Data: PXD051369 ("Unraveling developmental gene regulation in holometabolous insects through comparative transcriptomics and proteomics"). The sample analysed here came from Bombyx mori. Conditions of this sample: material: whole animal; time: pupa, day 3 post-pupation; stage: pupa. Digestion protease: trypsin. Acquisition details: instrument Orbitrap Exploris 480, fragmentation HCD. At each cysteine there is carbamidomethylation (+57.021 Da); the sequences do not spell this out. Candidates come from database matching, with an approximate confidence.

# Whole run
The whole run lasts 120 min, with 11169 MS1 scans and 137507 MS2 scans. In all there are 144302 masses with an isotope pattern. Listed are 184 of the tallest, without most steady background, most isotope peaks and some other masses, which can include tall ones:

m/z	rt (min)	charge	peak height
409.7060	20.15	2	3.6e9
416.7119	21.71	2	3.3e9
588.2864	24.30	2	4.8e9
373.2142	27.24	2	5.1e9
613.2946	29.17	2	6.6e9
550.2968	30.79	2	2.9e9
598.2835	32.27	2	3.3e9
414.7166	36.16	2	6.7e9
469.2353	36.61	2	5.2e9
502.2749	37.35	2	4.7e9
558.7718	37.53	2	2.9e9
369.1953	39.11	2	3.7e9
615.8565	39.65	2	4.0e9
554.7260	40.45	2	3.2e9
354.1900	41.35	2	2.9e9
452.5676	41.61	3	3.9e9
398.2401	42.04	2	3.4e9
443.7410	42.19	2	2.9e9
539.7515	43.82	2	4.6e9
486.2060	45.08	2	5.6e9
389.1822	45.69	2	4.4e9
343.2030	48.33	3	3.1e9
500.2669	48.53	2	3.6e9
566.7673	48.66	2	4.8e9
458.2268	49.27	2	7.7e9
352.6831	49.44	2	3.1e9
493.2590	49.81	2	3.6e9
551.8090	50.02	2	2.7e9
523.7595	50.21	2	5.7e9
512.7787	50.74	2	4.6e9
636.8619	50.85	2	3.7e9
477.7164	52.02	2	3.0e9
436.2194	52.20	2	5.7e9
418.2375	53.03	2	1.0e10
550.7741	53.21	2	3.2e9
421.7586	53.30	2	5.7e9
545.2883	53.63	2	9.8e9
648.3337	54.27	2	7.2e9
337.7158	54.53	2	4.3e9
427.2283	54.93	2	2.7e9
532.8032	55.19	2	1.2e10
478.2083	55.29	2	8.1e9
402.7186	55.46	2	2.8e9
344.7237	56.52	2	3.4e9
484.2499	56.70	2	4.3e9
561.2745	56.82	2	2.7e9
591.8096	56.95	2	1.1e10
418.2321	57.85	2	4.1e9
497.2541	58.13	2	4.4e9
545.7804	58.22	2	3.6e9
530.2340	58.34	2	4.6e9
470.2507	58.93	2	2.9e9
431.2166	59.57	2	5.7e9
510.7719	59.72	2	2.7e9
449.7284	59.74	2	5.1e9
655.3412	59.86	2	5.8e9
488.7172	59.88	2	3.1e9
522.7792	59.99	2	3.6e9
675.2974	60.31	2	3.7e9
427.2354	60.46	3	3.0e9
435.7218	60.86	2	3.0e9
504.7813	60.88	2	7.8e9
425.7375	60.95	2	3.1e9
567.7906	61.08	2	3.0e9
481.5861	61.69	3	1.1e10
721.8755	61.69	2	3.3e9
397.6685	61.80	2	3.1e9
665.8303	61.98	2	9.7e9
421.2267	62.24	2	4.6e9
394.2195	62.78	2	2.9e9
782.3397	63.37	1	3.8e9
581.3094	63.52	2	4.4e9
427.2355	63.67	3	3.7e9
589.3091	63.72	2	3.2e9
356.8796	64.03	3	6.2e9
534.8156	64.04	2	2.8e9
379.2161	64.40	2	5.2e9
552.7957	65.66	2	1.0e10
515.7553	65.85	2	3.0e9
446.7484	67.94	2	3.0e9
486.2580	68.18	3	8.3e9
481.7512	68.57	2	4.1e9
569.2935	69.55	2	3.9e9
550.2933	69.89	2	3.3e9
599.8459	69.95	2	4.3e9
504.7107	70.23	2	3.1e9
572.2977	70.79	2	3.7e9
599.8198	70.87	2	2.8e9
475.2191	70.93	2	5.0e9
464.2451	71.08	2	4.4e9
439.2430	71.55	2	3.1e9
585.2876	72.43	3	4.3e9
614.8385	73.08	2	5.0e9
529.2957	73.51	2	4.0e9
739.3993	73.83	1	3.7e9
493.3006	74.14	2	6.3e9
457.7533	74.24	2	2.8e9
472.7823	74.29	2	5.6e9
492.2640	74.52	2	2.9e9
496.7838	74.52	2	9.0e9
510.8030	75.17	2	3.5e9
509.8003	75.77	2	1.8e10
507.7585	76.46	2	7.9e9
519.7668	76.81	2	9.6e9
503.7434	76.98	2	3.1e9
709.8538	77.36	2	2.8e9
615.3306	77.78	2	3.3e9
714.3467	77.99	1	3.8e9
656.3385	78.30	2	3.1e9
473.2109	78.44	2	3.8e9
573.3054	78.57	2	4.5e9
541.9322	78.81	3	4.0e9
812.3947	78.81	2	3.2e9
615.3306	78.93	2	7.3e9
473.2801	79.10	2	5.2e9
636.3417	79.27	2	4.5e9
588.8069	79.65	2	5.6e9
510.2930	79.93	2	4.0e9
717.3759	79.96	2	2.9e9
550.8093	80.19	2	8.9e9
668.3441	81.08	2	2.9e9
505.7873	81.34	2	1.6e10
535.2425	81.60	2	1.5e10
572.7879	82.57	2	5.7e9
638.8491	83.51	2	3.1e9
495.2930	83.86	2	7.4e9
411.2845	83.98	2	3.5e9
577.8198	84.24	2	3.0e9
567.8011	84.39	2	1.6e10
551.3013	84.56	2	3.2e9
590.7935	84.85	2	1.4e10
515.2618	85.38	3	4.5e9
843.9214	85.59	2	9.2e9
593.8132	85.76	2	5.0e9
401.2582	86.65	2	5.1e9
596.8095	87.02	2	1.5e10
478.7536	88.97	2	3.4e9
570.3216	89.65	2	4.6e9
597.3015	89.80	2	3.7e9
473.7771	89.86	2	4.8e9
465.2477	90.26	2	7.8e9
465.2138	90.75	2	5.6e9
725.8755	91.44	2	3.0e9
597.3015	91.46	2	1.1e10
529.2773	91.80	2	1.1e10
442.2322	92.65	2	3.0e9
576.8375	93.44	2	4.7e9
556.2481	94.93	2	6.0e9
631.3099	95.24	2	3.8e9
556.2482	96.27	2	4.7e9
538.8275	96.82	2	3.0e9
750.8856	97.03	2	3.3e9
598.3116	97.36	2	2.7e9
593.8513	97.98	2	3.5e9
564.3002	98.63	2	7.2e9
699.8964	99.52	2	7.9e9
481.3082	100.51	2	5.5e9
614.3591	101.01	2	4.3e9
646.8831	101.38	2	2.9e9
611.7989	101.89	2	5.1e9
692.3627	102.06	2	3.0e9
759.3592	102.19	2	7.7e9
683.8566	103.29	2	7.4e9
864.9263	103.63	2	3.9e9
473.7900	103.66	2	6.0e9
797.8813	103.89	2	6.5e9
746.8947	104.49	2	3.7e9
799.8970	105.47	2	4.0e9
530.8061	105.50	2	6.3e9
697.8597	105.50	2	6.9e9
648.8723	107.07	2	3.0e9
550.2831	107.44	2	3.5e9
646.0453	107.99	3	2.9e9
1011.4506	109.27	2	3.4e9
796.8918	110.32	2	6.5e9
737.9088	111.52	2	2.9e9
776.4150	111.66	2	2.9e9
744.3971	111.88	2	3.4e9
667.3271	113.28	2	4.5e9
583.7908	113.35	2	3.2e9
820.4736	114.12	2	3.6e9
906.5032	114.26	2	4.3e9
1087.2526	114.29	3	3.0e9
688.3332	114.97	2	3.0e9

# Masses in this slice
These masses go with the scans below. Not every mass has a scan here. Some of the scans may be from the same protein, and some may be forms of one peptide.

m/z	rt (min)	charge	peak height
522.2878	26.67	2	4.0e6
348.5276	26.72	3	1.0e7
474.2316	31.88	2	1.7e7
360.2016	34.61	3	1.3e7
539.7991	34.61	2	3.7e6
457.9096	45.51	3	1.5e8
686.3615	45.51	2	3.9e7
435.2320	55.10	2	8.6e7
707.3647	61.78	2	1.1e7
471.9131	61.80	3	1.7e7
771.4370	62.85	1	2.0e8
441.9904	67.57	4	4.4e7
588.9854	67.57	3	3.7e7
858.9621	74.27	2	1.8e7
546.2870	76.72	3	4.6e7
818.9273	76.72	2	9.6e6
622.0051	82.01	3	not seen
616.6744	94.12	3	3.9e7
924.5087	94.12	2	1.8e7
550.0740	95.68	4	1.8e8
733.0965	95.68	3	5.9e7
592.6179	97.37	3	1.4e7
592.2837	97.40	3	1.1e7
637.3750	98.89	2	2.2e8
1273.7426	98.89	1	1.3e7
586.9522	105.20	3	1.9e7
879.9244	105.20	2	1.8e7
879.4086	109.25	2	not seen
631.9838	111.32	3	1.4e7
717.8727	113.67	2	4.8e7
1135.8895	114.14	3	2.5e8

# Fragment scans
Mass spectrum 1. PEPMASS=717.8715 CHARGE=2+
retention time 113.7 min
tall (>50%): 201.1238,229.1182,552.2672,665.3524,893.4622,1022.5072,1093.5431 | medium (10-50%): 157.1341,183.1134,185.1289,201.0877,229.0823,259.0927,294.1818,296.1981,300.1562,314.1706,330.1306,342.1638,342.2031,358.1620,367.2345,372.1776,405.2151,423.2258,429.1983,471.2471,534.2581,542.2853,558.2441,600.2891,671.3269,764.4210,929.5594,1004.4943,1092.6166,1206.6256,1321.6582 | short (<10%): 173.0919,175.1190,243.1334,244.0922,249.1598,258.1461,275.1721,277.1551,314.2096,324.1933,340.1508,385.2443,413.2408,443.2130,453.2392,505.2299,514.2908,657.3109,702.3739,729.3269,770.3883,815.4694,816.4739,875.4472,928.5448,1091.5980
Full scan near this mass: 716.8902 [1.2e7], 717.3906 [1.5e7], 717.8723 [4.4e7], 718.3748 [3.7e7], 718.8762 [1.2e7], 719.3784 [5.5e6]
Assignment: LDLAEEVIEEFK - 0.99
Protein: Hydroxylysine kinase (A0A8R2RBW7)
Assigned peaks: 157.1341: internal LA-CO, 173.0919: internal AE-CO, 185.1289: internal LA, 201.0877: internal AE, 201.1238: a2, 229.1182: b2, 243.1334: internal IE, 259.0927: internal EE, 277.1551: y2-NH3, 294.1818: y2, 300.1562: internal DLA, 314.1706: internal LAE, 314.2096: a3, 324.1933: b3-H2O, 330.1306: internal AEE, 340.1508: internal EEV-H2O, 342.2031: b3, 358.1620: internal EEV, 372.1776: internal IEE, 385.2443: a4, 405.2151: y3-H2O, 413.2408: b4, 423.2258: y3, 429.1983: internal DLAE, 443.2130: internal LAEE, 471.2471: internal EEVI, 514.2908: a5, 534.2581: y4-H2O, 542.2853: b5, 552.2672: y4, 665.3524: y5, 671.3269: b6, 764.4210: y6, 770.3883: b7, 875.4472: y7-H2O, 893.4622: y7, 1004.4943: y8-H2O, 1022.5072: y8, 1093.5431: y9, 1206.6256: y10, 1321.6582: y11

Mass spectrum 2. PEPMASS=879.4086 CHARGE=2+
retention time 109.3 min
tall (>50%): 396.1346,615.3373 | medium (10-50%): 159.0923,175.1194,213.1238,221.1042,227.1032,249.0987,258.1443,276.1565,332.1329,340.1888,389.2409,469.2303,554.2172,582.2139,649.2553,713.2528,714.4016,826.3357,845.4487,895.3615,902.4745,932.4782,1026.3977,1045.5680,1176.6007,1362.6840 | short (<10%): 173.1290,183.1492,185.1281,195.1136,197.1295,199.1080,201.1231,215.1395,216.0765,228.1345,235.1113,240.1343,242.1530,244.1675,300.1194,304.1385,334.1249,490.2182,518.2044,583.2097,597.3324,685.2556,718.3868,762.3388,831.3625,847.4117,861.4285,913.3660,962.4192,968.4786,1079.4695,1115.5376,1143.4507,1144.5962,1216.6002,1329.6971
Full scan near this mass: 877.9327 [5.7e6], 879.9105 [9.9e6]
Assignment: [-17.0265]-QHM[+15.9949]WMLSMVPELEK - 0.99
Protein: Hydroxylysine kinase (A0A8R2RBW7)
Assigned peaks: 159.0923: imm. W, 173.1290: internal LS-CO, 197.1295: internal VP, 199.1080: internal PE-CO, 201.1231: internal LS, 221.1042: a2, 227.1032: internal PE, 249.0987: b2, 258.1443: y2-H2O, 276.1565: y2, 334.1249: internal M[+15.9949]W, 340.1888: internal PEL, 389.2409: y3, 396.1346: b3, 469.2303: internal PELE, 554.2172: a4, 582.2139: b4, 615.3373: y5, 649.2553: b5-CH4SO, 685.2556: a5, 713.2528: b5, 714.4016: y6, 762.3388: b6-CH4SO, 826.3357: b6, 845.4487: y7, 847.4117: parent-CH4SO++, 895.3615: b7-H2O, 913.3660: b7, 932.4782: y8, 1026.3977: b8-H2O, 1045.5680: y9, 1176.6007: y10, 1362.6840: y11

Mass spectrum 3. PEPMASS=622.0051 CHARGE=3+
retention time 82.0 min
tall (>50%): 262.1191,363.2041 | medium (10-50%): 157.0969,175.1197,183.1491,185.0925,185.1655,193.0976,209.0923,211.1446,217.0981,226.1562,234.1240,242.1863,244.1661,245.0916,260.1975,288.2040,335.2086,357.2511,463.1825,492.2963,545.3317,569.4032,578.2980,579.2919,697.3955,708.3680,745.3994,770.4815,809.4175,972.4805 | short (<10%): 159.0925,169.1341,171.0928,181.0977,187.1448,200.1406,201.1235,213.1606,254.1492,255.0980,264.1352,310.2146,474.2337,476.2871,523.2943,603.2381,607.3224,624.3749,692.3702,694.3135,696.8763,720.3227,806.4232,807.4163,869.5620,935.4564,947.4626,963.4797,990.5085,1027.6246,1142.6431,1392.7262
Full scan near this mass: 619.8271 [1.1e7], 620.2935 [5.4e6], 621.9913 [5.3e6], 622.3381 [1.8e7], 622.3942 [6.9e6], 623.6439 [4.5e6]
Assignment: GVIHGDINEM[+15.9949]NVLVLPK - 0.90
Protein: Hydroxylysine kinase (A0A8R2RBW7)
Assigned peaks: 157.0969: b2, 226.1562: y2-H2O, 242.1863: a3, 244.1661: y2, 357.2511: y3, 569.4032: y5, 578.2980: y10-NH3++, 579.2919: b6, 692.3702: b7, 806.4232: b8, 935.4564: b9

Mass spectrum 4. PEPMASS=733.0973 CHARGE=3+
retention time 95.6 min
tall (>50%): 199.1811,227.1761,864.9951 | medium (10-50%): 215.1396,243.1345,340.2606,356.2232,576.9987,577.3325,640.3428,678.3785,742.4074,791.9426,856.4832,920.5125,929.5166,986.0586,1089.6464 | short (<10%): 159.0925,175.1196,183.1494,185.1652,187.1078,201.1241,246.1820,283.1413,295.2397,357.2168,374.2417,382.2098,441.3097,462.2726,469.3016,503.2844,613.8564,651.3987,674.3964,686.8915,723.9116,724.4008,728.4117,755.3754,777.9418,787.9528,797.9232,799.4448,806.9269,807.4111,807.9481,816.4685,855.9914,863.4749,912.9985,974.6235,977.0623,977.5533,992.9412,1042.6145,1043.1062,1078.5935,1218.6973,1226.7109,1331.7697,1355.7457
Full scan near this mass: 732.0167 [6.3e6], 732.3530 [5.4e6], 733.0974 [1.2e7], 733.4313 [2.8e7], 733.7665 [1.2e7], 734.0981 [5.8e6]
Assignment: LLLEPGQVIRPIIDHEQVK - 0.99
Protein: Hydroxylysine kinase (A0A8R2RBW7)
Assigned peaks: 199.1811: a2, 215.1396: internal LE-CO, 227.1761: b2, 243.1345: internal LE, 246.1820: y2, 283.1413: internal PGQ, 340.2606: b3, 357.2168: y3-NH3, 374.2417: y3, 382.2098: internal PGQV, 441.3097: a4, 469.3016: b4, 503.2844: y4, 640.3428: y5, 651.3987: internal PGQVIR, 674.3964: y11++, 755.3754: y6, 787.9528: y13++, 807.9481: y14-NH3++, 816.4685: y14++, 855.9914: y15-H2O++, 856.4832: y15-NH3++, 864.9951: y15++, 920.5125: y16-H2O++, 929.5166: y16++, 977.0623: y17-H2O++, 977.5533: y17-NH3++, 986.0586: y17++, 1078.5935: y9

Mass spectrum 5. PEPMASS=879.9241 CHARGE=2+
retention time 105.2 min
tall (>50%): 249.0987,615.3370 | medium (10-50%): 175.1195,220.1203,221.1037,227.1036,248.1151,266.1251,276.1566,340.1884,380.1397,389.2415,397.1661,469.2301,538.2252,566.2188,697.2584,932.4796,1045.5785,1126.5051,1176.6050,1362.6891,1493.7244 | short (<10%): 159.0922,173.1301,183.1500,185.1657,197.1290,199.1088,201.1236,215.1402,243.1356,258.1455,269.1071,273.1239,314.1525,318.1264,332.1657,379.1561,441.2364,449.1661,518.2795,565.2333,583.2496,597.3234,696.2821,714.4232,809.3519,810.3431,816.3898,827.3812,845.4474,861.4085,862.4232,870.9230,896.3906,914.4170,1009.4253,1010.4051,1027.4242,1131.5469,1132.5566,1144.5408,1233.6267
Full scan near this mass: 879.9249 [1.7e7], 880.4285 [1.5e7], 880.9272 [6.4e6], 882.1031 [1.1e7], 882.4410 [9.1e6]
Against scan 2, the neutral mass is about 1.03 Da heavier. Recurring here: scan 2's y2, y3, y5, y7, y8, y9, y10 and y11. Shifted by that mass: that scan's b3 to 397.1661, b4 to 583.2496, b6 to 827.3812, b7 to 914.4170.
Assignment: QHMWMLSMVPELEK - 0.99
Protein: Hydroxylysine kinase (A0A8R2RBW7)
Assigned peaks: 159.0922: imm. W, 173.1301: internal LS-CO, 197.1290: internal VP, 199.1088: internal PE-CO, 201.1236: internal LS, 215.1402: internal EL-CO, 227.1036: internal PE, 243.1356: internal EL, 248.1151: b2-H2O, 249.0987: b2-NH3, 258.1455: y2-H2O, 266.1251: b2, 269.1071: internal HM, 276.1566: y2, 314.1525: internal MLS-H2O, 318.1264: internal MW, 332.1657: internal MLS, 340.1884: internal PEL, 379.1561: b3-H2O, 380.1397: b3-NH3, 389.2415: y3, 397.1661: b3, 449.1661: internal MWM, 469.2301: internal PELE, 518.2795: y4, 565.2333: b4-H2O, 566.2188: b4-NH3, 583.2496: b4, 597.3234: y5-H2O, 615.3370: y5, 696.2821: b5-H2O, 697.2584: b5-NH3, 809.3519: b6-H2O, 810.3431: b6-NH3, 827.3812: b6, 845.4474: y7, 870.9230: parent-H2O++, 896.3906: b7-H2O, 914.4170: b7, 932.4796: y8, 1027.4242: b8-H2O, 1045.5785: y9, 1126.5051: b9-H2O, 1176.6050: y10, 1362.6891: y11, 1493.7244: y12

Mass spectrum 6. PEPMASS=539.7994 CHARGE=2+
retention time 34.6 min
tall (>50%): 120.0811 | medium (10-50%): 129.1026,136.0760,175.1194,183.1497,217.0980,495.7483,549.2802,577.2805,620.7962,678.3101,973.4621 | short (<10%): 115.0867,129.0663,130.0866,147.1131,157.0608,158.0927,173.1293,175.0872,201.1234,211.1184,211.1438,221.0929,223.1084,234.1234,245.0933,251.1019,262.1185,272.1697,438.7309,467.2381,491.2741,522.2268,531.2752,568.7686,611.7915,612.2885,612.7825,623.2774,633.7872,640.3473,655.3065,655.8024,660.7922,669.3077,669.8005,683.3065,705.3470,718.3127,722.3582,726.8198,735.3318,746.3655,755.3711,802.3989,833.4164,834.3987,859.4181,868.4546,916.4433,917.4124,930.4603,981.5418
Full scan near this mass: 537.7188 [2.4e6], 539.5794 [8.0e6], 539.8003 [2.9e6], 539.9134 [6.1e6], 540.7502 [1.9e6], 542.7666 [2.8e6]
Assignment: PIIDHEQVK - 0.90
Protein: Hydroxylysine kinase (A0A8R2RBW7)
Assigned peaks: 129.1026: y1-H2O, 130.0866: y1-NH3, 147.1131: y1, 183.1497: a2, 211.1438: b2, 491.2741: y8++, 640.3473: y5, 755.3711: y6, 833.4164: b7, 868.4546: y7, 981.5418: y8

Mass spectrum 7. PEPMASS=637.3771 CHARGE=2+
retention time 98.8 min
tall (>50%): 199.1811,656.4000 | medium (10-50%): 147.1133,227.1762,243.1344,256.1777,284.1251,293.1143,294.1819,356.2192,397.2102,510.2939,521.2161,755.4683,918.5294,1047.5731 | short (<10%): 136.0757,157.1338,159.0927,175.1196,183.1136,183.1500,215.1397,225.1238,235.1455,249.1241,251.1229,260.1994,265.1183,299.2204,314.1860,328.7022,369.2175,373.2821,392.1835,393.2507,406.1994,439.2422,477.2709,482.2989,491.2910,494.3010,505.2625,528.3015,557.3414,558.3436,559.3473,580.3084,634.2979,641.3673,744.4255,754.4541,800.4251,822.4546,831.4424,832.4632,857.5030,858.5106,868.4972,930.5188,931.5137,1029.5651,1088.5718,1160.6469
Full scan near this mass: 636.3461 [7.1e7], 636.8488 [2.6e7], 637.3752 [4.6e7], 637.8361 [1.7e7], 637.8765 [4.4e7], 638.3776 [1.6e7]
Assignment: LLEYVPGELLK - 0.99
Protein: Hydroxylysine kinase (A0A8R2RBW7)
Assigned peaks: 136.0757: imm. Y, 147.1133: y1, 199.1811: a2, 215.1397: internal LE-CO, 225.1238: internal LE-H2O, 227.1762: b2, 243.1344: internal LE, 260.1994: y2, 265.1183: internal EY-CO, 284.1251: internal PGE, 293.1143: internal EY, 328.7022: y6++, 356.2192: b3, 373.2821: y3, 392.1835: internal EYV, 397.2102: internal PGEL, 406.1994: internal LEY, 510.2939: internal PGELL, 559.3473: y5, 656.4000: y6, 755.4683: y7, 918.5294: y8, 1029.5651: y9-H2O, 1047.5731: y9

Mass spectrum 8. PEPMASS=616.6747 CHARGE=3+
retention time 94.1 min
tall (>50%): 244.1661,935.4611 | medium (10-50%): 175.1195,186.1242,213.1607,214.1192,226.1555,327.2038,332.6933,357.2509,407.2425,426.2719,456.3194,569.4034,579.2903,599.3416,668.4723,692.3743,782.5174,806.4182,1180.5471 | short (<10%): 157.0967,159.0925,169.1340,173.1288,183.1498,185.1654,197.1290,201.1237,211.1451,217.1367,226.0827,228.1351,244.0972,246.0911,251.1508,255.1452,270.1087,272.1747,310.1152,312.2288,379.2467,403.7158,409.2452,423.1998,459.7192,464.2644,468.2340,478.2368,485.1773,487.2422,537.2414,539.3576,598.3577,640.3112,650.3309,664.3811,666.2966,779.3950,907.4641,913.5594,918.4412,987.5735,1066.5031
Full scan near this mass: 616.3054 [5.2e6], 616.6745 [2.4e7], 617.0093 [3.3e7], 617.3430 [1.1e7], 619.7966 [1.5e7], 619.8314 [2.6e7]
Compared with scan 3, the neutral mass is about 15.99 Da lighter. Recurring here: that scan's b2, b6, b7, b8, b9, y2, y3 and y5.
Assignment: GVIHGDINEMNVLVLPK - 0.99
Protein: Hydroxylysine kinase (A0A8R2RBW7)
Assigned peaks: 157.0967: b2, 183.1498: internal LP-CO, 185.1654: internal VI-CO, 186.1242: internal NV-CO, 211.1451: internal LP, 213.1607: internal VI, 214.1192: internal NV, 226.1555: y2-H2O, 228.1351: internal IN, 244.1661: y2, 246.0911: internal MN, 251.1508: internal IH, 310.1152: internal HGD, 312.2288: internal VLV, 327.2038: internal NVL, 357.2509: y3, 379.2467: a4, 403.7158: b8++, 407.2425: b4, 423.1998: internal IHGD, 426.2719: internal NVLV, 456.3194: y4, 459.7192: b9-NH3++, 464.2644: b5, 468.2340: b9++, 569.4034: y5, 579.2903: b6, 640.3112: b12++, 664.3811: a7, 668.4723: y6, 692.3743: b7, 782.5174: y7, 806.4182: b8, 907.4641: a9, 913.5594: y8, 918.4412: b9-NH3, 935.4611: b9, 1066.5031: b10, 1180.5471: b11

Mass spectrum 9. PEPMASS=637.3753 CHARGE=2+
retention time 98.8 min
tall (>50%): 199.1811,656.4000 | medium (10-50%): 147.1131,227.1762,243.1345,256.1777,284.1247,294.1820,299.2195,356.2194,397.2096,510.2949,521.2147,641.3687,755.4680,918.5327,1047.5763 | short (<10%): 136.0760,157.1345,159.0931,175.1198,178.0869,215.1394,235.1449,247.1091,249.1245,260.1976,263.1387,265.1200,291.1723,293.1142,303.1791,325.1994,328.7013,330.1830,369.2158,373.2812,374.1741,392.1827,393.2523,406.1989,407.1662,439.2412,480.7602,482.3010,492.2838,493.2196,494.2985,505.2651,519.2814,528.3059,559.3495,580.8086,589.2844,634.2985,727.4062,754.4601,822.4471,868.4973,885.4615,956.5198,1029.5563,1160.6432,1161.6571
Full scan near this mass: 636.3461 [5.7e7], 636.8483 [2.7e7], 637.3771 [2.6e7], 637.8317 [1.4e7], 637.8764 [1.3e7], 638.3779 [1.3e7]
Same precursor as scan 7 and at about the same time. The peaks in common include that scan's y2, y3, y5, y6, y6++, y7, y8 and y9.
Assignment: LLEYVPGELLK - 0.99
Protein: Hydroxylysine kinase (A0A8R2RBW7)
Assigned peaks: 136.0760: imm. Y, 147.1131: y1, 199.1811: a2, 215.1394: internal LE-CO, 227.1762: b2, 235.1449: internal YV-CO, 243.1345: internal LE, 260.1976: y2, 263.1387: internal YV, 265.1200: internal EY-CO, 284.1247: internal PGE, 293.1142: internal EY, 328.7013: y6++, 356.2194: b3, 373.2812: y3, 374.1741: internal EYV-H2O, 392.1827: internal EYV, 397.2096: internal PGEL, 406.1989: internal LEY, 505.2651: internal LEYV, 510.2949: internal PGELL, 519.2814: b4, 559.3495: y5, 656.4000: y6, 755.4680: y7, 918.5327: y8, 1029.5563: y9-H2O, 1047.5763: y9

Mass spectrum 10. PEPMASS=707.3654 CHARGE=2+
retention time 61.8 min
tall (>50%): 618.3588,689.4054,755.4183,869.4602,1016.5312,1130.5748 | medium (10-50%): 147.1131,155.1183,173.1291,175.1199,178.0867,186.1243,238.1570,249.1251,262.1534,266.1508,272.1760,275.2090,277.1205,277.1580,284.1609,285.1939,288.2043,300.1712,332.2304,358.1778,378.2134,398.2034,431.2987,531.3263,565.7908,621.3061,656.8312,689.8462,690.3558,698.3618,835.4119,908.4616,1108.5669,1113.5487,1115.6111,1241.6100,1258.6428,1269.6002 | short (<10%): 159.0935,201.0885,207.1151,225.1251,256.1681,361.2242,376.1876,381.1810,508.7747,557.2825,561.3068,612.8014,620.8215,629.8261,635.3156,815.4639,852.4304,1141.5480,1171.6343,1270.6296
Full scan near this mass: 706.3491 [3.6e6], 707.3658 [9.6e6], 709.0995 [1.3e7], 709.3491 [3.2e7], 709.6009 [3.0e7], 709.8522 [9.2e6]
Assignment: [+42.0106]-LQNFNHSGLVSR - 0.85
Protein: Hydroxylysine kinase (A0A8R2RBW7)
Assigned peaks: 175.1199: y1, 256.1681: a2, 262.1534: y2, 266.1508: b2-H2O, 284.1609: b2, 361.2242: y3, 378.2134: y7++, 381.1810: b3-NH3, 398.2034: b3, 508.7747: y9++, 531.3263: y5, 557.2825: y10-NH3++, 565.7908: y10++, 618.3588: y6, 620.8215: y11-H2O++, 621.3061: y11-NH3++, 629.8261: y11++, 698.3618: parent-H2O++, 755.4183: y7, 852.4304: y8-NH3, 869.4602: y8, 1016.5312: y9, 1113.5487: y10-NH3, 1130.5748: y10, 1241.6100: y11-NH3, 1258.6428: y11

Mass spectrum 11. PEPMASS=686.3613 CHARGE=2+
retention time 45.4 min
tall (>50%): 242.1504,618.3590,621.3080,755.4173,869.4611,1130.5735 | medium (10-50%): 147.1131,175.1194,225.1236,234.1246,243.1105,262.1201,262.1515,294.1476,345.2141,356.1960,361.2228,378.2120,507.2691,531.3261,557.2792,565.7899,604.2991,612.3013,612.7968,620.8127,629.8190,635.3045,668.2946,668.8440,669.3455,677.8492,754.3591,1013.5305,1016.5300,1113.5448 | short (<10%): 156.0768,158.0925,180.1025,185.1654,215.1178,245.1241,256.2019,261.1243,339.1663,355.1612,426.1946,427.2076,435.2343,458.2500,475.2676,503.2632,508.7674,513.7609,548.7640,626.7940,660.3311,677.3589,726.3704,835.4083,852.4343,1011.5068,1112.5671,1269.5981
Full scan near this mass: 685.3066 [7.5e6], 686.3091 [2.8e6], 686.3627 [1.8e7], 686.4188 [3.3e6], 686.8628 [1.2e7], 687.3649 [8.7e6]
Relative to scan 10, the neutral mass is about 42.01 Da lighter. The peaks in common include scan 10's y7, y7++, y8, y9, y9++, y10, y10++ and y11++. Moved by the same mass: that scan's b2 to 242.1504, b3 to 356.1960.
Assignment: LQNFNHSGLVSR - 0.99
Protein: Hydroxylysine kinase (A0A8R2RBW7)
Assigned peaks: 158.0925: y1-NH3, 175.1194: y1, 225.1236: b2-NH3, 234.1246: internal NF-CO, 242.1504: b2, 243.1105: internal QN, 245.1241: y2-NH3, 262.1201: internal NF, 262.1515: y2, 339.1663: b3-NH3, 356.1960: b3, 361.2228: y3, 378.2120: y7++, 435.2343: y8++, 475.2676: a4, 503.2632: b4, 508.7674: y9++, 531.3261: y5, 557.2792: y10-NH3++, 565.7899: y10++, 618.3590: y6, 620.8127: y11-H2O++, 621.3080: y11-NH3++, 629.8190: y11++, 677.3589: parent-H2O++, 677.8492: parent-NH3++, 726.3704: a6, 754.3591: b6, 755.4173: y7, 852.4343: y8-NH3, 869.4611: y8, 1011.5068: b9, 1016.5300: y9, 1112.5671: y10-H2O, 1113.5448: y10-NH3, 1130.5735: y10

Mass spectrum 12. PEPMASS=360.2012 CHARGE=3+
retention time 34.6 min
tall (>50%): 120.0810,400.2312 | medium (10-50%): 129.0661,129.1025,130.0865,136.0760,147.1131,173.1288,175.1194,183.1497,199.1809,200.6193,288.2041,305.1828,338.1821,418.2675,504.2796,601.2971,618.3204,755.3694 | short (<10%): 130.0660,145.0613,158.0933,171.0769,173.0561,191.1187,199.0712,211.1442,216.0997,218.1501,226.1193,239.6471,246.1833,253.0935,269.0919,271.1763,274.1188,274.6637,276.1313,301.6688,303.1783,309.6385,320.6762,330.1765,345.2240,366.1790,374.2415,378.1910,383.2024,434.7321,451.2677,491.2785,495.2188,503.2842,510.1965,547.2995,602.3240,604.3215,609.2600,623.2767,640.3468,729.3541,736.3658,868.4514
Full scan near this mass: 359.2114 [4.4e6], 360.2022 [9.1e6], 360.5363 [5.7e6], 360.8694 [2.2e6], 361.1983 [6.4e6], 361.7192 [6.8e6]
Same neutral mass as scan 6, at another charge and at about the same time. The peaks in common include scan 6's b2, y1, y5, y6, y7 and y8++.
Assignment: PIIDHEQVK - 0.99
Protein: Hydroxylysine kinase (A0A8R2RBW7)
Assigned peaks: 129.1025: y1-H2O, 130.0865: y1-NH3, 147.1131: y1, 183.1497: a2, 211.1442: b2, 246.1833: y2, 320.6762: y5++, 366.1790: internal IDH, 374.2415: y3, 378.1910: y6++, 434.7321: y7++, 491.2785: y8++, 495.2188: internal IDHE, 503.2842: y4, 510.1965: internal DHEQ, 640.3468: y5, 755.3694: y6, 868.4514: y7

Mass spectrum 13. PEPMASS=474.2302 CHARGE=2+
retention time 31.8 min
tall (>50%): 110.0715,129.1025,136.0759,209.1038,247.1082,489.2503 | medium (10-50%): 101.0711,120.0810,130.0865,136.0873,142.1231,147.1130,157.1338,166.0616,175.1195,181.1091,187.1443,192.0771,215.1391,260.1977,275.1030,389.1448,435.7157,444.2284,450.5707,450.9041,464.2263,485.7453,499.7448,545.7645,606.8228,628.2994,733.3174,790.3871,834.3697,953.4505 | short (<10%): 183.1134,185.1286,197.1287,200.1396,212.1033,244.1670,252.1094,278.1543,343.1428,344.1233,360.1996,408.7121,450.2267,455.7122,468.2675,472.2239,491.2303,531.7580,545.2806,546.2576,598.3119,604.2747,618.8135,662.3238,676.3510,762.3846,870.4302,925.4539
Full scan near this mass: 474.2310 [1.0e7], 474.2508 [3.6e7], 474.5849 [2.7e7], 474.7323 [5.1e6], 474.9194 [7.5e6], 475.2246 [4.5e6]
Assignment: LTEDPNMK - 0.99
Protein: Hydroxylysine kinase (A0A8R2RBW7)
Assigned peaks: 129.1025: y1-H2O, 130.0865: y1-NH3, 147.1130: y1, 187.1443: a2, 197.1287: b2-H2O, 215.1391: b2, 278.1543: y2, 343.1428: internal PNM, 472.2239: y4-NH3, 489.2503: y4, 604.2747: y5, 733.3174: y6, 834.3697: y7

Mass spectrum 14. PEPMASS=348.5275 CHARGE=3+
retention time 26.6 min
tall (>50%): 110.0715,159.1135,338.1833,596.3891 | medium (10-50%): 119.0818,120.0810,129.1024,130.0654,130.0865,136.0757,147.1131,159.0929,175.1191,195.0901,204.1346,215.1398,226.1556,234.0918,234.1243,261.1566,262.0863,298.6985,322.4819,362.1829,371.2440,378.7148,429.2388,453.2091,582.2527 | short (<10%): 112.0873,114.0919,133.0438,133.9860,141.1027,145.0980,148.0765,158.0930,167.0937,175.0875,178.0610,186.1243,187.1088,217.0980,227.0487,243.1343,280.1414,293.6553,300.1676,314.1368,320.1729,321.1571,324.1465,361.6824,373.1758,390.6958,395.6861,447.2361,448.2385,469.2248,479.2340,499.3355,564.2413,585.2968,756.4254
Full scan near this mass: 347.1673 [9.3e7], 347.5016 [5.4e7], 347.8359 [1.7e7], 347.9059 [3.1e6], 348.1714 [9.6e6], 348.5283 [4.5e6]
Assignment: SVTCPKPVR - 0.99
Protein: Hydroxylysine kinase (A0A8R2RBW7)
Assigned peaks: 112.0873: imm. R-NH3, 133.0438: imm. C(cam), 158.0930: y1-NH3, 159.1135: a2, 175.1191: y1, 186.1243: y3++, 187.1088: b2, 298.6985: y5++, 371.2440: y3, 378.7148: y6++, 429.2388: y7++, 499.3355: y4, 596.3891: y5, 756.4254: y6

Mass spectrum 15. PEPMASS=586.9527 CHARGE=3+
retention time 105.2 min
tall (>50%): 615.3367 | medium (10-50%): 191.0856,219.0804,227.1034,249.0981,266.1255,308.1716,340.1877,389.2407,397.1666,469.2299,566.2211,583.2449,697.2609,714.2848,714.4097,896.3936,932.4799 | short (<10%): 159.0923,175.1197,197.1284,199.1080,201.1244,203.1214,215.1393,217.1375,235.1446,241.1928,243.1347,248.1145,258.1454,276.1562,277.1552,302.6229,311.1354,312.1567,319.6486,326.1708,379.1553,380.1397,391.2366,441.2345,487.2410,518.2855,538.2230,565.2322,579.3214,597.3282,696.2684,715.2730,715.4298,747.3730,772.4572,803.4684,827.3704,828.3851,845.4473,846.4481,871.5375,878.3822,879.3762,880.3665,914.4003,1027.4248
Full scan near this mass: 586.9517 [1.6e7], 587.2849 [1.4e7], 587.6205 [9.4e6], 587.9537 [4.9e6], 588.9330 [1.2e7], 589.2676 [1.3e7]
Same neutral mass as scan 5, at another charge and at about the same time. The peaks in common include scan 5's b6, b7, y2, y3, y4, y5, y7 and y8.
Assignment: QHMWMLSMVPELEK - 0.99
Protein: Hydroxylysine kinase (A0A8R2RBW7)
Assigned peaks: 159.0923: imm. W, 191.0856: internal SM-CO, 197.1284: internal VP, 199.1080: internal PE-CO, 201.1244: internal LS, 215.1393: internal EL-CO, 219.0804: internal SM, 227.1034: internal PE, 243.1347: internal EL, 248.1145: b2-H2O, 249.0981: b2-NH3, 258.1454: y2-H2O, 266.1255: b2, 276.1562: y2, 308.1716: y5++, 326.1708: internal VPE, 340.1877: internal PEL, 379.1553: b3-H2O, 380.1397: b3-NH3, 389.2407: y3, 397.1666: b3, 469.2299: internal PELE, 518.2855: y4, 565.2322: b4-H2O, 566.2211: b4-NH3, 583.2449: b4, 597.3282: y5-H2O, 615.3367: y5, 697.2609: b5-NH3, 714.2848: b5, 714.4097: y6, 747.3730: y12++, 827.3704: b6, 845.4473: y7, 896.3936: b7-H2O, 914.4003: b7, 932.4799: y8, 1027.4248: b8-H2O

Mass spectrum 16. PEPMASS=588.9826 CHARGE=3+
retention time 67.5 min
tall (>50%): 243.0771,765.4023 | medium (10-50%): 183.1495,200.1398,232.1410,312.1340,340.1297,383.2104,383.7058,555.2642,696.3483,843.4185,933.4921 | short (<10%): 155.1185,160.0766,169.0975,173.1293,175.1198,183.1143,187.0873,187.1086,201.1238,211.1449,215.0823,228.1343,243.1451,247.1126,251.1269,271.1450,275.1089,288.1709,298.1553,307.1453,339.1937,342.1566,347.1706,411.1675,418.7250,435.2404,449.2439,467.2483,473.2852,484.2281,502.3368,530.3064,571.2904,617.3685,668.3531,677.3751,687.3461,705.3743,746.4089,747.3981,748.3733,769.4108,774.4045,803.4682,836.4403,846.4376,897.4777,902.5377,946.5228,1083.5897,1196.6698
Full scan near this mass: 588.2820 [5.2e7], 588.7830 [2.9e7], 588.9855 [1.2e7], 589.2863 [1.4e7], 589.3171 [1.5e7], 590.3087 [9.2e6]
Assignment: NIFGHLHSIEDLGGKK - 0.90
Protein: Hydroxylysine kinase (A0A8R2RBW7)
Assigned peaks: 200.1398: a2, 228.1343: b2, 502.3368: y5, 617.3685: y6, 746.4089: y7, 769.4108: y14++, 946.5228: y9, 1083.5897: y10, 1196.6698: y11

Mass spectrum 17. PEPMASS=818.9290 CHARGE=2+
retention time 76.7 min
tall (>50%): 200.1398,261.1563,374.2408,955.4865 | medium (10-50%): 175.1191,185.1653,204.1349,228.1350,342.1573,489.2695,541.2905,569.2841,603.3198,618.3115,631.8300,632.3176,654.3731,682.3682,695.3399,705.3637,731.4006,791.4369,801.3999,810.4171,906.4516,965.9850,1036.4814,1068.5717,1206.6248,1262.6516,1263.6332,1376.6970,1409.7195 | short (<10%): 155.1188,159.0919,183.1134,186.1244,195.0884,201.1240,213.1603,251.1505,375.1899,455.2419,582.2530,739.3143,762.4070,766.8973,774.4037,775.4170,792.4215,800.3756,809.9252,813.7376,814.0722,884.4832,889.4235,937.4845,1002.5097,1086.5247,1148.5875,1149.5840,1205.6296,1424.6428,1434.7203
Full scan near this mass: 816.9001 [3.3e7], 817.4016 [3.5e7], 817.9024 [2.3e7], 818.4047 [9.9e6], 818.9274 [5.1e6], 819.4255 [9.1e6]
Compared with scan 16, this peptide measures about 128.08 Da lighter. Recurring here: that scan's b2. Moved by the same mass, divided by the ion's charge: that scan's y7 to 618.3115 (y6 here), y10 to 955.4865 (y9 here), y11 to 1068.5717 (y10 here), y14++ to 705.3637 (y13++ here).
Assignment: NIFGHLHSIEDLGGK - 0.99
Protein: Hydroxylysine kinase (A0A8R2RBW7)
Assigned peaks: 183.1134: internal SI-H2O, 186.1244: y2-H2O, 195.0884: internal GH, 200.1398: a2, 201.1240: internal SI, 204.1349: y2, 228.1350: b2, 251.1505: internal HL, 261.1563: y3, 342.1573: internal FGH, 374.2408: y4, 455.2419: internal IFGH, 489.2695: y5, 541.2905: a5, 569.2841: b5, 603.3198: y11++, 618.3115: y6, 631.8300: y12++, 632.3176: b11++, 654.3731: a6, 682.3682: b6, 705.3637: y13++, 731.4006: y7, 809.9252: parent-H2O++, 810.4171: parent-NH3++, 937.4845: y9-H2O, 955.4865: y9, 1002.5097: b9-NH3, 1068.5717: y10, 1148.5875: b10, 1149.5840: b10 iso1, 1205.6296: y11, 1206.6248: y11 iso1, 1262.6516: y12, 1376.6970: b12, 1409.7195: y13

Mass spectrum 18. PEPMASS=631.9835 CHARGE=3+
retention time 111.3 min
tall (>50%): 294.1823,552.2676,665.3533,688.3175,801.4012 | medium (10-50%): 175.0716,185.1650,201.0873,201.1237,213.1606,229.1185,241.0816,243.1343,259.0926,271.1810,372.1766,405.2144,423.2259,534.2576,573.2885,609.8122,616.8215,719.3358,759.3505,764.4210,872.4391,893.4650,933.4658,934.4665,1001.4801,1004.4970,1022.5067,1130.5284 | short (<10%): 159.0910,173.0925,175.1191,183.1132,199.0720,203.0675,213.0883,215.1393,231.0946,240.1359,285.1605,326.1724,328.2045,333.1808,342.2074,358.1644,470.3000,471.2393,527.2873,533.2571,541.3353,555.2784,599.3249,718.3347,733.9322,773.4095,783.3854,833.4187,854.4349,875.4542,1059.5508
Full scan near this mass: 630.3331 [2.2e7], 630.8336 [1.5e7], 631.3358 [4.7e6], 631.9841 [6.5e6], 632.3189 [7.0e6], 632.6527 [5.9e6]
Compared with scan 1, the neutral mass is about 459.20 Da heavier. The peaks in common include that scan's y2, y3, y4, y5, y6, y7 and y8. Moved by the same mass: that scan's b2 to 688.3175 (b6 here), b3 to 801.4012 (b7 here), b4 to 872.4391 (b8 here), b5 to 1001.4801 (b9 here), b6 to 1130.5284 (b10 here).
Assignment: DSEKLDLAEEVIEEFK - 0.99
Protein: Hydroxylysine kinase (A0A8R2RBW7)
Assigned peaks: 173.0925: internal AE-CO, 175.0716: a2, 185.1650: internal VI-CO, 201.0873: internal AE, 201.1237: internal LD-CO, 203.0675: b2, 213.1606: internal VI, 215.1393: internal IE-CO, 229.1185: internal LD, 241.0816: internal EE-H2O, 243.1343: internal IE, 259.0926: internal EE, 294.1823: y2, 333.1808: y5++, 358.1644: internal EEV, 372.1766: internal IEE, 405.2144: y3-H2O, 423.2259: y3, 470.3000: internal KLDL, 534.2576: y4-H2O, 552.2676: y4, 555.2784: b5-H2O, 573.2885: b5, 665.3533: y5, 688.3175: b6, 764.4210: y6, 773.4095: y13-NH3++, 783.3854: b7-H2O, 801.4012: b7, 854.4349: b8-H2O, 872.4391: b8, 875.4542: y7-H2O, 893.4650: y7, 1001.4801: b9, 1004.4970: y8-H2O, 1022.5067: y8, 1130.5284: b10

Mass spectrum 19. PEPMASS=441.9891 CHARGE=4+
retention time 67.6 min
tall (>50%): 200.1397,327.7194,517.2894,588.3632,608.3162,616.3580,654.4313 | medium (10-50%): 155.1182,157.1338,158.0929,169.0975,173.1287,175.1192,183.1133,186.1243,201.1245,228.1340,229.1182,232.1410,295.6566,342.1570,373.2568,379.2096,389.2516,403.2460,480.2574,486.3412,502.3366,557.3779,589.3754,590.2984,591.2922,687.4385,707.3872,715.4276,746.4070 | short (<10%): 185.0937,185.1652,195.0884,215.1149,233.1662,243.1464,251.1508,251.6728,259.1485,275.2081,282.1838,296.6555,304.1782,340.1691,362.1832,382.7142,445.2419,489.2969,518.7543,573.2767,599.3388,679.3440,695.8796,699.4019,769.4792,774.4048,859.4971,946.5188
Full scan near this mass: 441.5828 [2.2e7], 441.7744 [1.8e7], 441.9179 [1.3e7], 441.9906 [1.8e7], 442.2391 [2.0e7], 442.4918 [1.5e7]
Same neutral mass as scan 16, in a different charge state and at about the same time. The peaks in common include that scan's b2, y5, y7 and y9.
Assignment: NIFGHLHSIEDLGGKK - 0.90
Protein: Hydroxylysine kinase (A0A8R2RBW7)
Assigned peaks: 200.1397: a2, 228.1340: b2, 251.6728: y5++, 275.2081: y2, 389.2516: y4, 445.2419: y12+++, 502.3366: y5, 695.8796: y13++, 746.4070: y7, 859.4971: y8, 946.5188: y9
Looks chimeric with: RFVNVVQTFGR (3+), giving 175.1192: y1, 232.1410: y2, 304.1782: b2, 379.2096: y3, 403.2460: b3, 480.2574: y4, 517.2894: b4, 608.3162: y5, 616.3580: b5, 707.3872: y6, 715.4276: b6

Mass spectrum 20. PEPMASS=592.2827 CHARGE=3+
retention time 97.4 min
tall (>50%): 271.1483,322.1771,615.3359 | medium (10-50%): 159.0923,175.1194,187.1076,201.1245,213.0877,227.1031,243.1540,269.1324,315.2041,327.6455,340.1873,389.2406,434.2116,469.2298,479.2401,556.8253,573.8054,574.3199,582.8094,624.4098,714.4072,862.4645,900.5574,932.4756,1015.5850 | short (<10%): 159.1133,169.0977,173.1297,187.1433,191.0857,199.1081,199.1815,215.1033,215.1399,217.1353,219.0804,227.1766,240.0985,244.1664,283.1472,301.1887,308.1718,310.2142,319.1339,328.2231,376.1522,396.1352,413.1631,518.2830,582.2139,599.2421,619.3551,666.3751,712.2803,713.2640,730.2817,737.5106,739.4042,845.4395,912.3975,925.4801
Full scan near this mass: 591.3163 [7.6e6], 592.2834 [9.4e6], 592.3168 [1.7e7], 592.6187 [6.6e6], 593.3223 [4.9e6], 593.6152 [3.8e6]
Against scan 15, this peptide measures about 15.99 Da heavier. The peaks in common include scan 15's y3, y4, y5, y5++, y6, y7 and y8. Shifted by that mass: scan 15's b3 to 413.1631, b4 to 599.2421, b5 to 730.2817.
Assignment: QHM[+15.9949]WMLSMVPELEK - 0.99
Protein: Hydroxylysine kinase (A0A8R2RBW7)
Assigned peaks: 159.0923: imm. W, 308.1718: y5++, 322.1771: internal PEL-H2O, 340.1873: internal PEL, 389.2406: y3, 396.1352: b3-NH3, 413.1631: b3, 469.2298: internal PELE, 518.2830: y4, 582.2139: b4-NH3, 599.2421: b4, 615.3359: y5, 714.4072: y6, 730.2817: b5, 845.4395: y7, 932.4756: y8
Looks chimeric with: APDYLPLLGPK (2+), giving 169.0977: b2, 244.1664: y2, 301.1887: y3, 624.4098: y6, 900.5574: y8, 1015.5850: y9

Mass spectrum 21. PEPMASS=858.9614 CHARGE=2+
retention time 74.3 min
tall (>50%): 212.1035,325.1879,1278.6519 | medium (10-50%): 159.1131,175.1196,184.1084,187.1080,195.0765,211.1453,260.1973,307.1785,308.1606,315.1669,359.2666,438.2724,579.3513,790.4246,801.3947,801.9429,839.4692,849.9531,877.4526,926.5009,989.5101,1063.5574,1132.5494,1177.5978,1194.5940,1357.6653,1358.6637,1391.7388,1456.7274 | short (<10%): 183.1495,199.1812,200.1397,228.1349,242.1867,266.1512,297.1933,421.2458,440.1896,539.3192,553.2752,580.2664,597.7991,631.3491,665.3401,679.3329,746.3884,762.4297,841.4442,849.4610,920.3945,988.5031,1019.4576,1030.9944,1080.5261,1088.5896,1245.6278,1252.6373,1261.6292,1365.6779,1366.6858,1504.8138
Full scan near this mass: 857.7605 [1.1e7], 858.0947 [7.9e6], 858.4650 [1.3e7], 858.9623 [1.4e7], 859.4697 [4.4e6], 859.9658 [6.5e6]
Assignment: NPLITNHSPYGYVLK at M+1 - 0.99
Protein: Hydroxylysine kinase (A0A8R2RBW7)
Assigned peaks: 183.1495: internal PL-CO, 184.1084: a2, 195.0765: b2-NH3, 211.1453: internal PL, 212.1035: b2, 242.1867: y2-H2O, 260.1973: y2, 297.1933: a3, 307.1785: b3-H2O, 308.1606: b3-NH3, 325.1879: b3, 359.2666: y3, 421.2458: b4-NH3, 438.2724: b4, 440.1896: internal TNHS, 539.3192: b5, 579.3513: y5, 597.7991: b11++, 679.3329: b12++, 762.4297: a7, 790.4246: b7, 839.4692: y7, 849.4610: parent-H2O++, 849.9531: parent-NH3++, 877.4526: b8, 926.5009: y8, 1063.5574: y9, 1177.5978: y10, 1194.5940: b11, 1261.6292: y11-NH3, 1278.6519: y11, 1357.6653: b12, 1358.6637: b12 iso1, 1391.7388: y12, 1456.7274: b13, 1504.8138: y13

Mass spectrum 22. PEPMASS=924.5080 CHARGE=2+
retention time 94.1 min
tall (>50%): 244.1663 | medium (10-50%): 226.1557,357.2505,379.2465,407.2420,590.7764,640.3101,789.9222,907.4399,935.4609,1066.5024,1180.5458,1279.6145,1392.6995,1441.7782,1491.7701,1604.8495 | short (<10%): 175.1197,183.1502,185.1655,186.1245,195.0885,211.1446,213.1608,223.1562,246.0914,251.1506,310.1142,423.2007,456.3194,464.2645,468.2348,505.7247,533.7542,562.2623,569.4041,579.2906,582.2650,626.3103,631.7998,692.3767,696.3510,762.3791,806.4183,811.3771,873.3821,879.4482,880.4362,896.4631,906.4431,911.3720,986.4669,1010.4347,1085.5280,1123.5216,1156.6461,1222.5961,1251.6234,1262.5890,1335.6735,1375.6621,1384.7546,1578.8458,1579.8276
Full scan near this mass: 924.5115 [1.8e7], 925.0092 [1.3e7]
The same neutral mass as scan 8, at another charge and at about the same time. The peaks in common include that scan's b9++, b10, b11, b12++, y2, y3, y4 and y5.
Assignment: GVIHGDINEMNVLVLPK - 0.99
Protein: Hydroxylysine kinase (A0A8R2RBW7)
Assigned peaks: 183.1502: internal LP-CO, 185.1655: internal VI-CO, 195.0885: internal HG, 211.1446: internal LP, 213.1608: internal VI, 223.1562: internal IH-CO, 226.1557: y2-H2O, 244.1663: y2, 246.0914: internal MN, 251.1506: internal IH, 310.1142: internal HGD, 357.2505: y3, 379.2465: a4, 407.2420: b4, 423.2007: internal IHGD, 456.3194: y4, 464.2645: b5, 468.2348: b9++, 533.7542: b10++, 569.4041: y5, 579.2906: b6, 582.2650: b11-NH3++, 590.7764: b11++, 631.7998: b12-NH3++, 640.3101: b12++, 692.3767: b7, 789.9222: y14++, 806.4183: b8, 935.4609: b9, 1066.5024: b10, 1156.6461: y10, 1180.5458: b11, 1251.6234: a12, 1262.5890: b12-NH3, 1279.6145: b12, 1375.6621: b13-NH3, 1384.7546: y12, 1392.6995: b13, 1441.7782: y13, 1491.7701: b14, 1578.8458: y14, 1604.8495: b15

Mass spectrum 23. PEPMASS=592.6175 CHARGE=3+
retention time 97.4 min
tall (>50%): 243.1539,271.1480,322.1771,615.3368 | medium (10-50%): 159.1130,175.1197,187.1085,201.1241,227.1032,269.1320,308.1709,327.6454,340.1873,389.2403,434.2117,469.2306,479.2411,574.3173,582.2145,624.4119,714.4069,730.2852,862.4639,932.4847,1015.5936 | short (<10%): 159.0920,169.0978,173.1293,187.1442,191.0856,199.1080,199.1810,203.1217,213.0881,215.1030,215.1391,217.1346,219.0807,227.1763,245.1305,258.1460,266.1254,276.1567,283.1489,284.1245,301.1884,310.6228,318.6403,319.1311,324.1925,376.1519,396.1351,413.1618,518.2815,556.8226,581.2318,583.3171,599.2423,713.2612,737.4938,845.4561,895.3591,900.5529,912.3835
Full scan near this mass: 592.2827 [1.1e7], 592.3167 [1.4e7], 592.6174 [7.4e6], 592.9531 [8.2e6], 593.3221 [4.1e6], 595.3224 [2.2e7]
Assignment: QHM[+15.9949]WMLSMVPELEK at M+1 - 0.98
Protein: Hydroxylysine kinase (A0A8R2RBW7)
Assigned peaks: 159.0920: imm. W, 258.1460: y2-H2O, 266.1254: b2, 276.1567: y2, 308.1709: y5++, 322.1771: internal PEL-H2O, 340.1873: internal PEL, 389.2403: y3, 396.1351: b3-NH3, 413.1618: b3, 469.2306: internal PELE, 518.2815: y4, 581.2318: b4-H2O, 582.2145: b4-NH3, 599.2423: b4, 615.3368: y5, 713.2612: b5-NH3, 714.4069: y6, 730.2852: b5, 845.4561: y7, 912.3835: b7-H2O, 932.4847: y8

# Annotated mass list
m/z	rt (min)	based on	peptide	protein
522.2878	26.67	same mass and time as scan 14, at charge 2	SVTCPKPVR	Hydroxylysine kinase (A0A8R2RBW7)
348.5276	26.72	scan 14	SVTCPKPVR	Hydroxylysine kinase (A0A8R2RBW7)
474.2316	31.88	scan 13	LTEDPNMK	Hydroxylysine kinase (A0A8R2RBW7)
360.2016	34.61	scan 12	PIIDHEQVK	Hydroxylysine kinase (A0A8R2RBW7)
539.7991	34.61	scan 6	PIIDHEQVK	Hydroxylysine kinase (A0A8R2RBW7)
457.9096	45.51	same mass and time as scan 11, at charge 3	LQNFNHSGLVSR	Hydroxylysine kinase (A0A8R2RBW7)
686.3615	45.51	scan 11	LQNFNHSGLVSR	Hydroxylysine kinase (A0A8R2RBW7)
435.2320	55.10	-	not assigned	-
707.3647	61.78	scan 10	[+42.0106]-LQNFNHSGLVSR	Hydroxylysine kinase (A0A8R2RBW7)
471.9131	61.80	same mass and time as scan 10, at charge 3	[+42.0106]-LQNFNHSGLVSR	Hydroxylysine kinase (A0A8R2RBW7)
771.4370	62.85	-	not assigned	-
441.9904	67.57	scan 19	NIFGHLHSIEDLGGKK	Hydroxylysine kinase (A0A8R2RBW7)
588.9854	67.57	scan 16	NIFGHLHSIEDLGGKK	Hydroxylysine kinase (A0A8R2RBW7)
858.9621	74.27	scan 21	NPLITNHSPYGYVLK at M+1	Hydroxylysine kinase (A0A8R2RBW7)
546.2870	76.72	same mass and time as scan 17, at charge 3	NIFGHLHSIEDLGGK	Hydroxylysine kinase (A0A8R2RBW7)
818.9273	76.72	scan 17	NIFGHLHSIEDLGGK	Hydroxylysine kinase (A0A8R2RBW7)
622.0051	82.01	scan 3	GVIHGDINEM[+15.9949]NVLVLPK	Hydroxylysine kinase (A0A8R2RBW7)
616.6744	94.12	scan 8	GVIHGDINEMNVLVLPK	Hydroxylysine kinase (A0A8R2RBW7)
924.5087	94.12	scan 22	GVIHGDINEMNVLVLPK	Hydroxylysine kinase (A0A8R2RBW7)
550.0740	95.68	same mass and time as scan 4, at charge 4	LLLEPGQVIRPIIDHEQVK	Hydroxylysine kinase (A0A8R2RBW7)
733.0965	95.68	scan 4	LLLEPGQVIRPIIDHEQVK	Hydroxylysine kinase (A0A8R2RBW7)
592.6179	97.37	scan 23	QHM[+15.9949]WMLSMVPELEK at M+1	Hydroxylysine kinase (A0A8R2RBW7)
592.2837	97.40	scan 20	QHM[+15.9949]WMLSMVPELEK	Hydroxylysine kinase (A0A8R2RBW7)
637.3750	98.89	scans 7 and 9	LLEYVPGELLK	Hydroxylysine kinase (A0A8R2RBW7)
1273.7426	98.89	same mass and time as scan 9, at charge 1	LLEYVPGELLK	Hydroxylysine kinase (A0A8R2RBW7)
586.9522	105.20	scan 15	QHMWMLSMVPELEK	Hydroxylysine kinase (A0A8R2RBW7)
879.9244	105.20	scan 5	QHMWMLSMVPELEK	Hydroxylysine kinase (A0A8R2RBW7)
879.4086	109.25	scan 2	[-17.0265]-QHM[+15.9949]WMLSMVPELEK	Hydroxylysine kinase (A0A8R2RBW7)
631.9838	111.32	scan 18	DSEKLDLAEEVIEEFK	Hydroxylysine kinase (A0A8R2RBW7)
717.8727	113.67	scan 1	LDLAEEVIEEFK	Hydroxylysine kinase (A0A8R2RBW7)
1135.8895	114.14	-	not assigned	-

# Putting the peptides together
- Scans 1, 2, 3, 4, 5, 6, 7, 8, 9, 10, 11, 12, 13, 14, 15, 16, 17, 18, 19, 20, 21, 22 and 23: 13 peptides of Hydroxylysine kinase (A0A8R2RBW7). These scans cover residues 6-24, 51-73, 100-124, 129-139, 162-187, 194-209 and 222-238 of its 371 residues.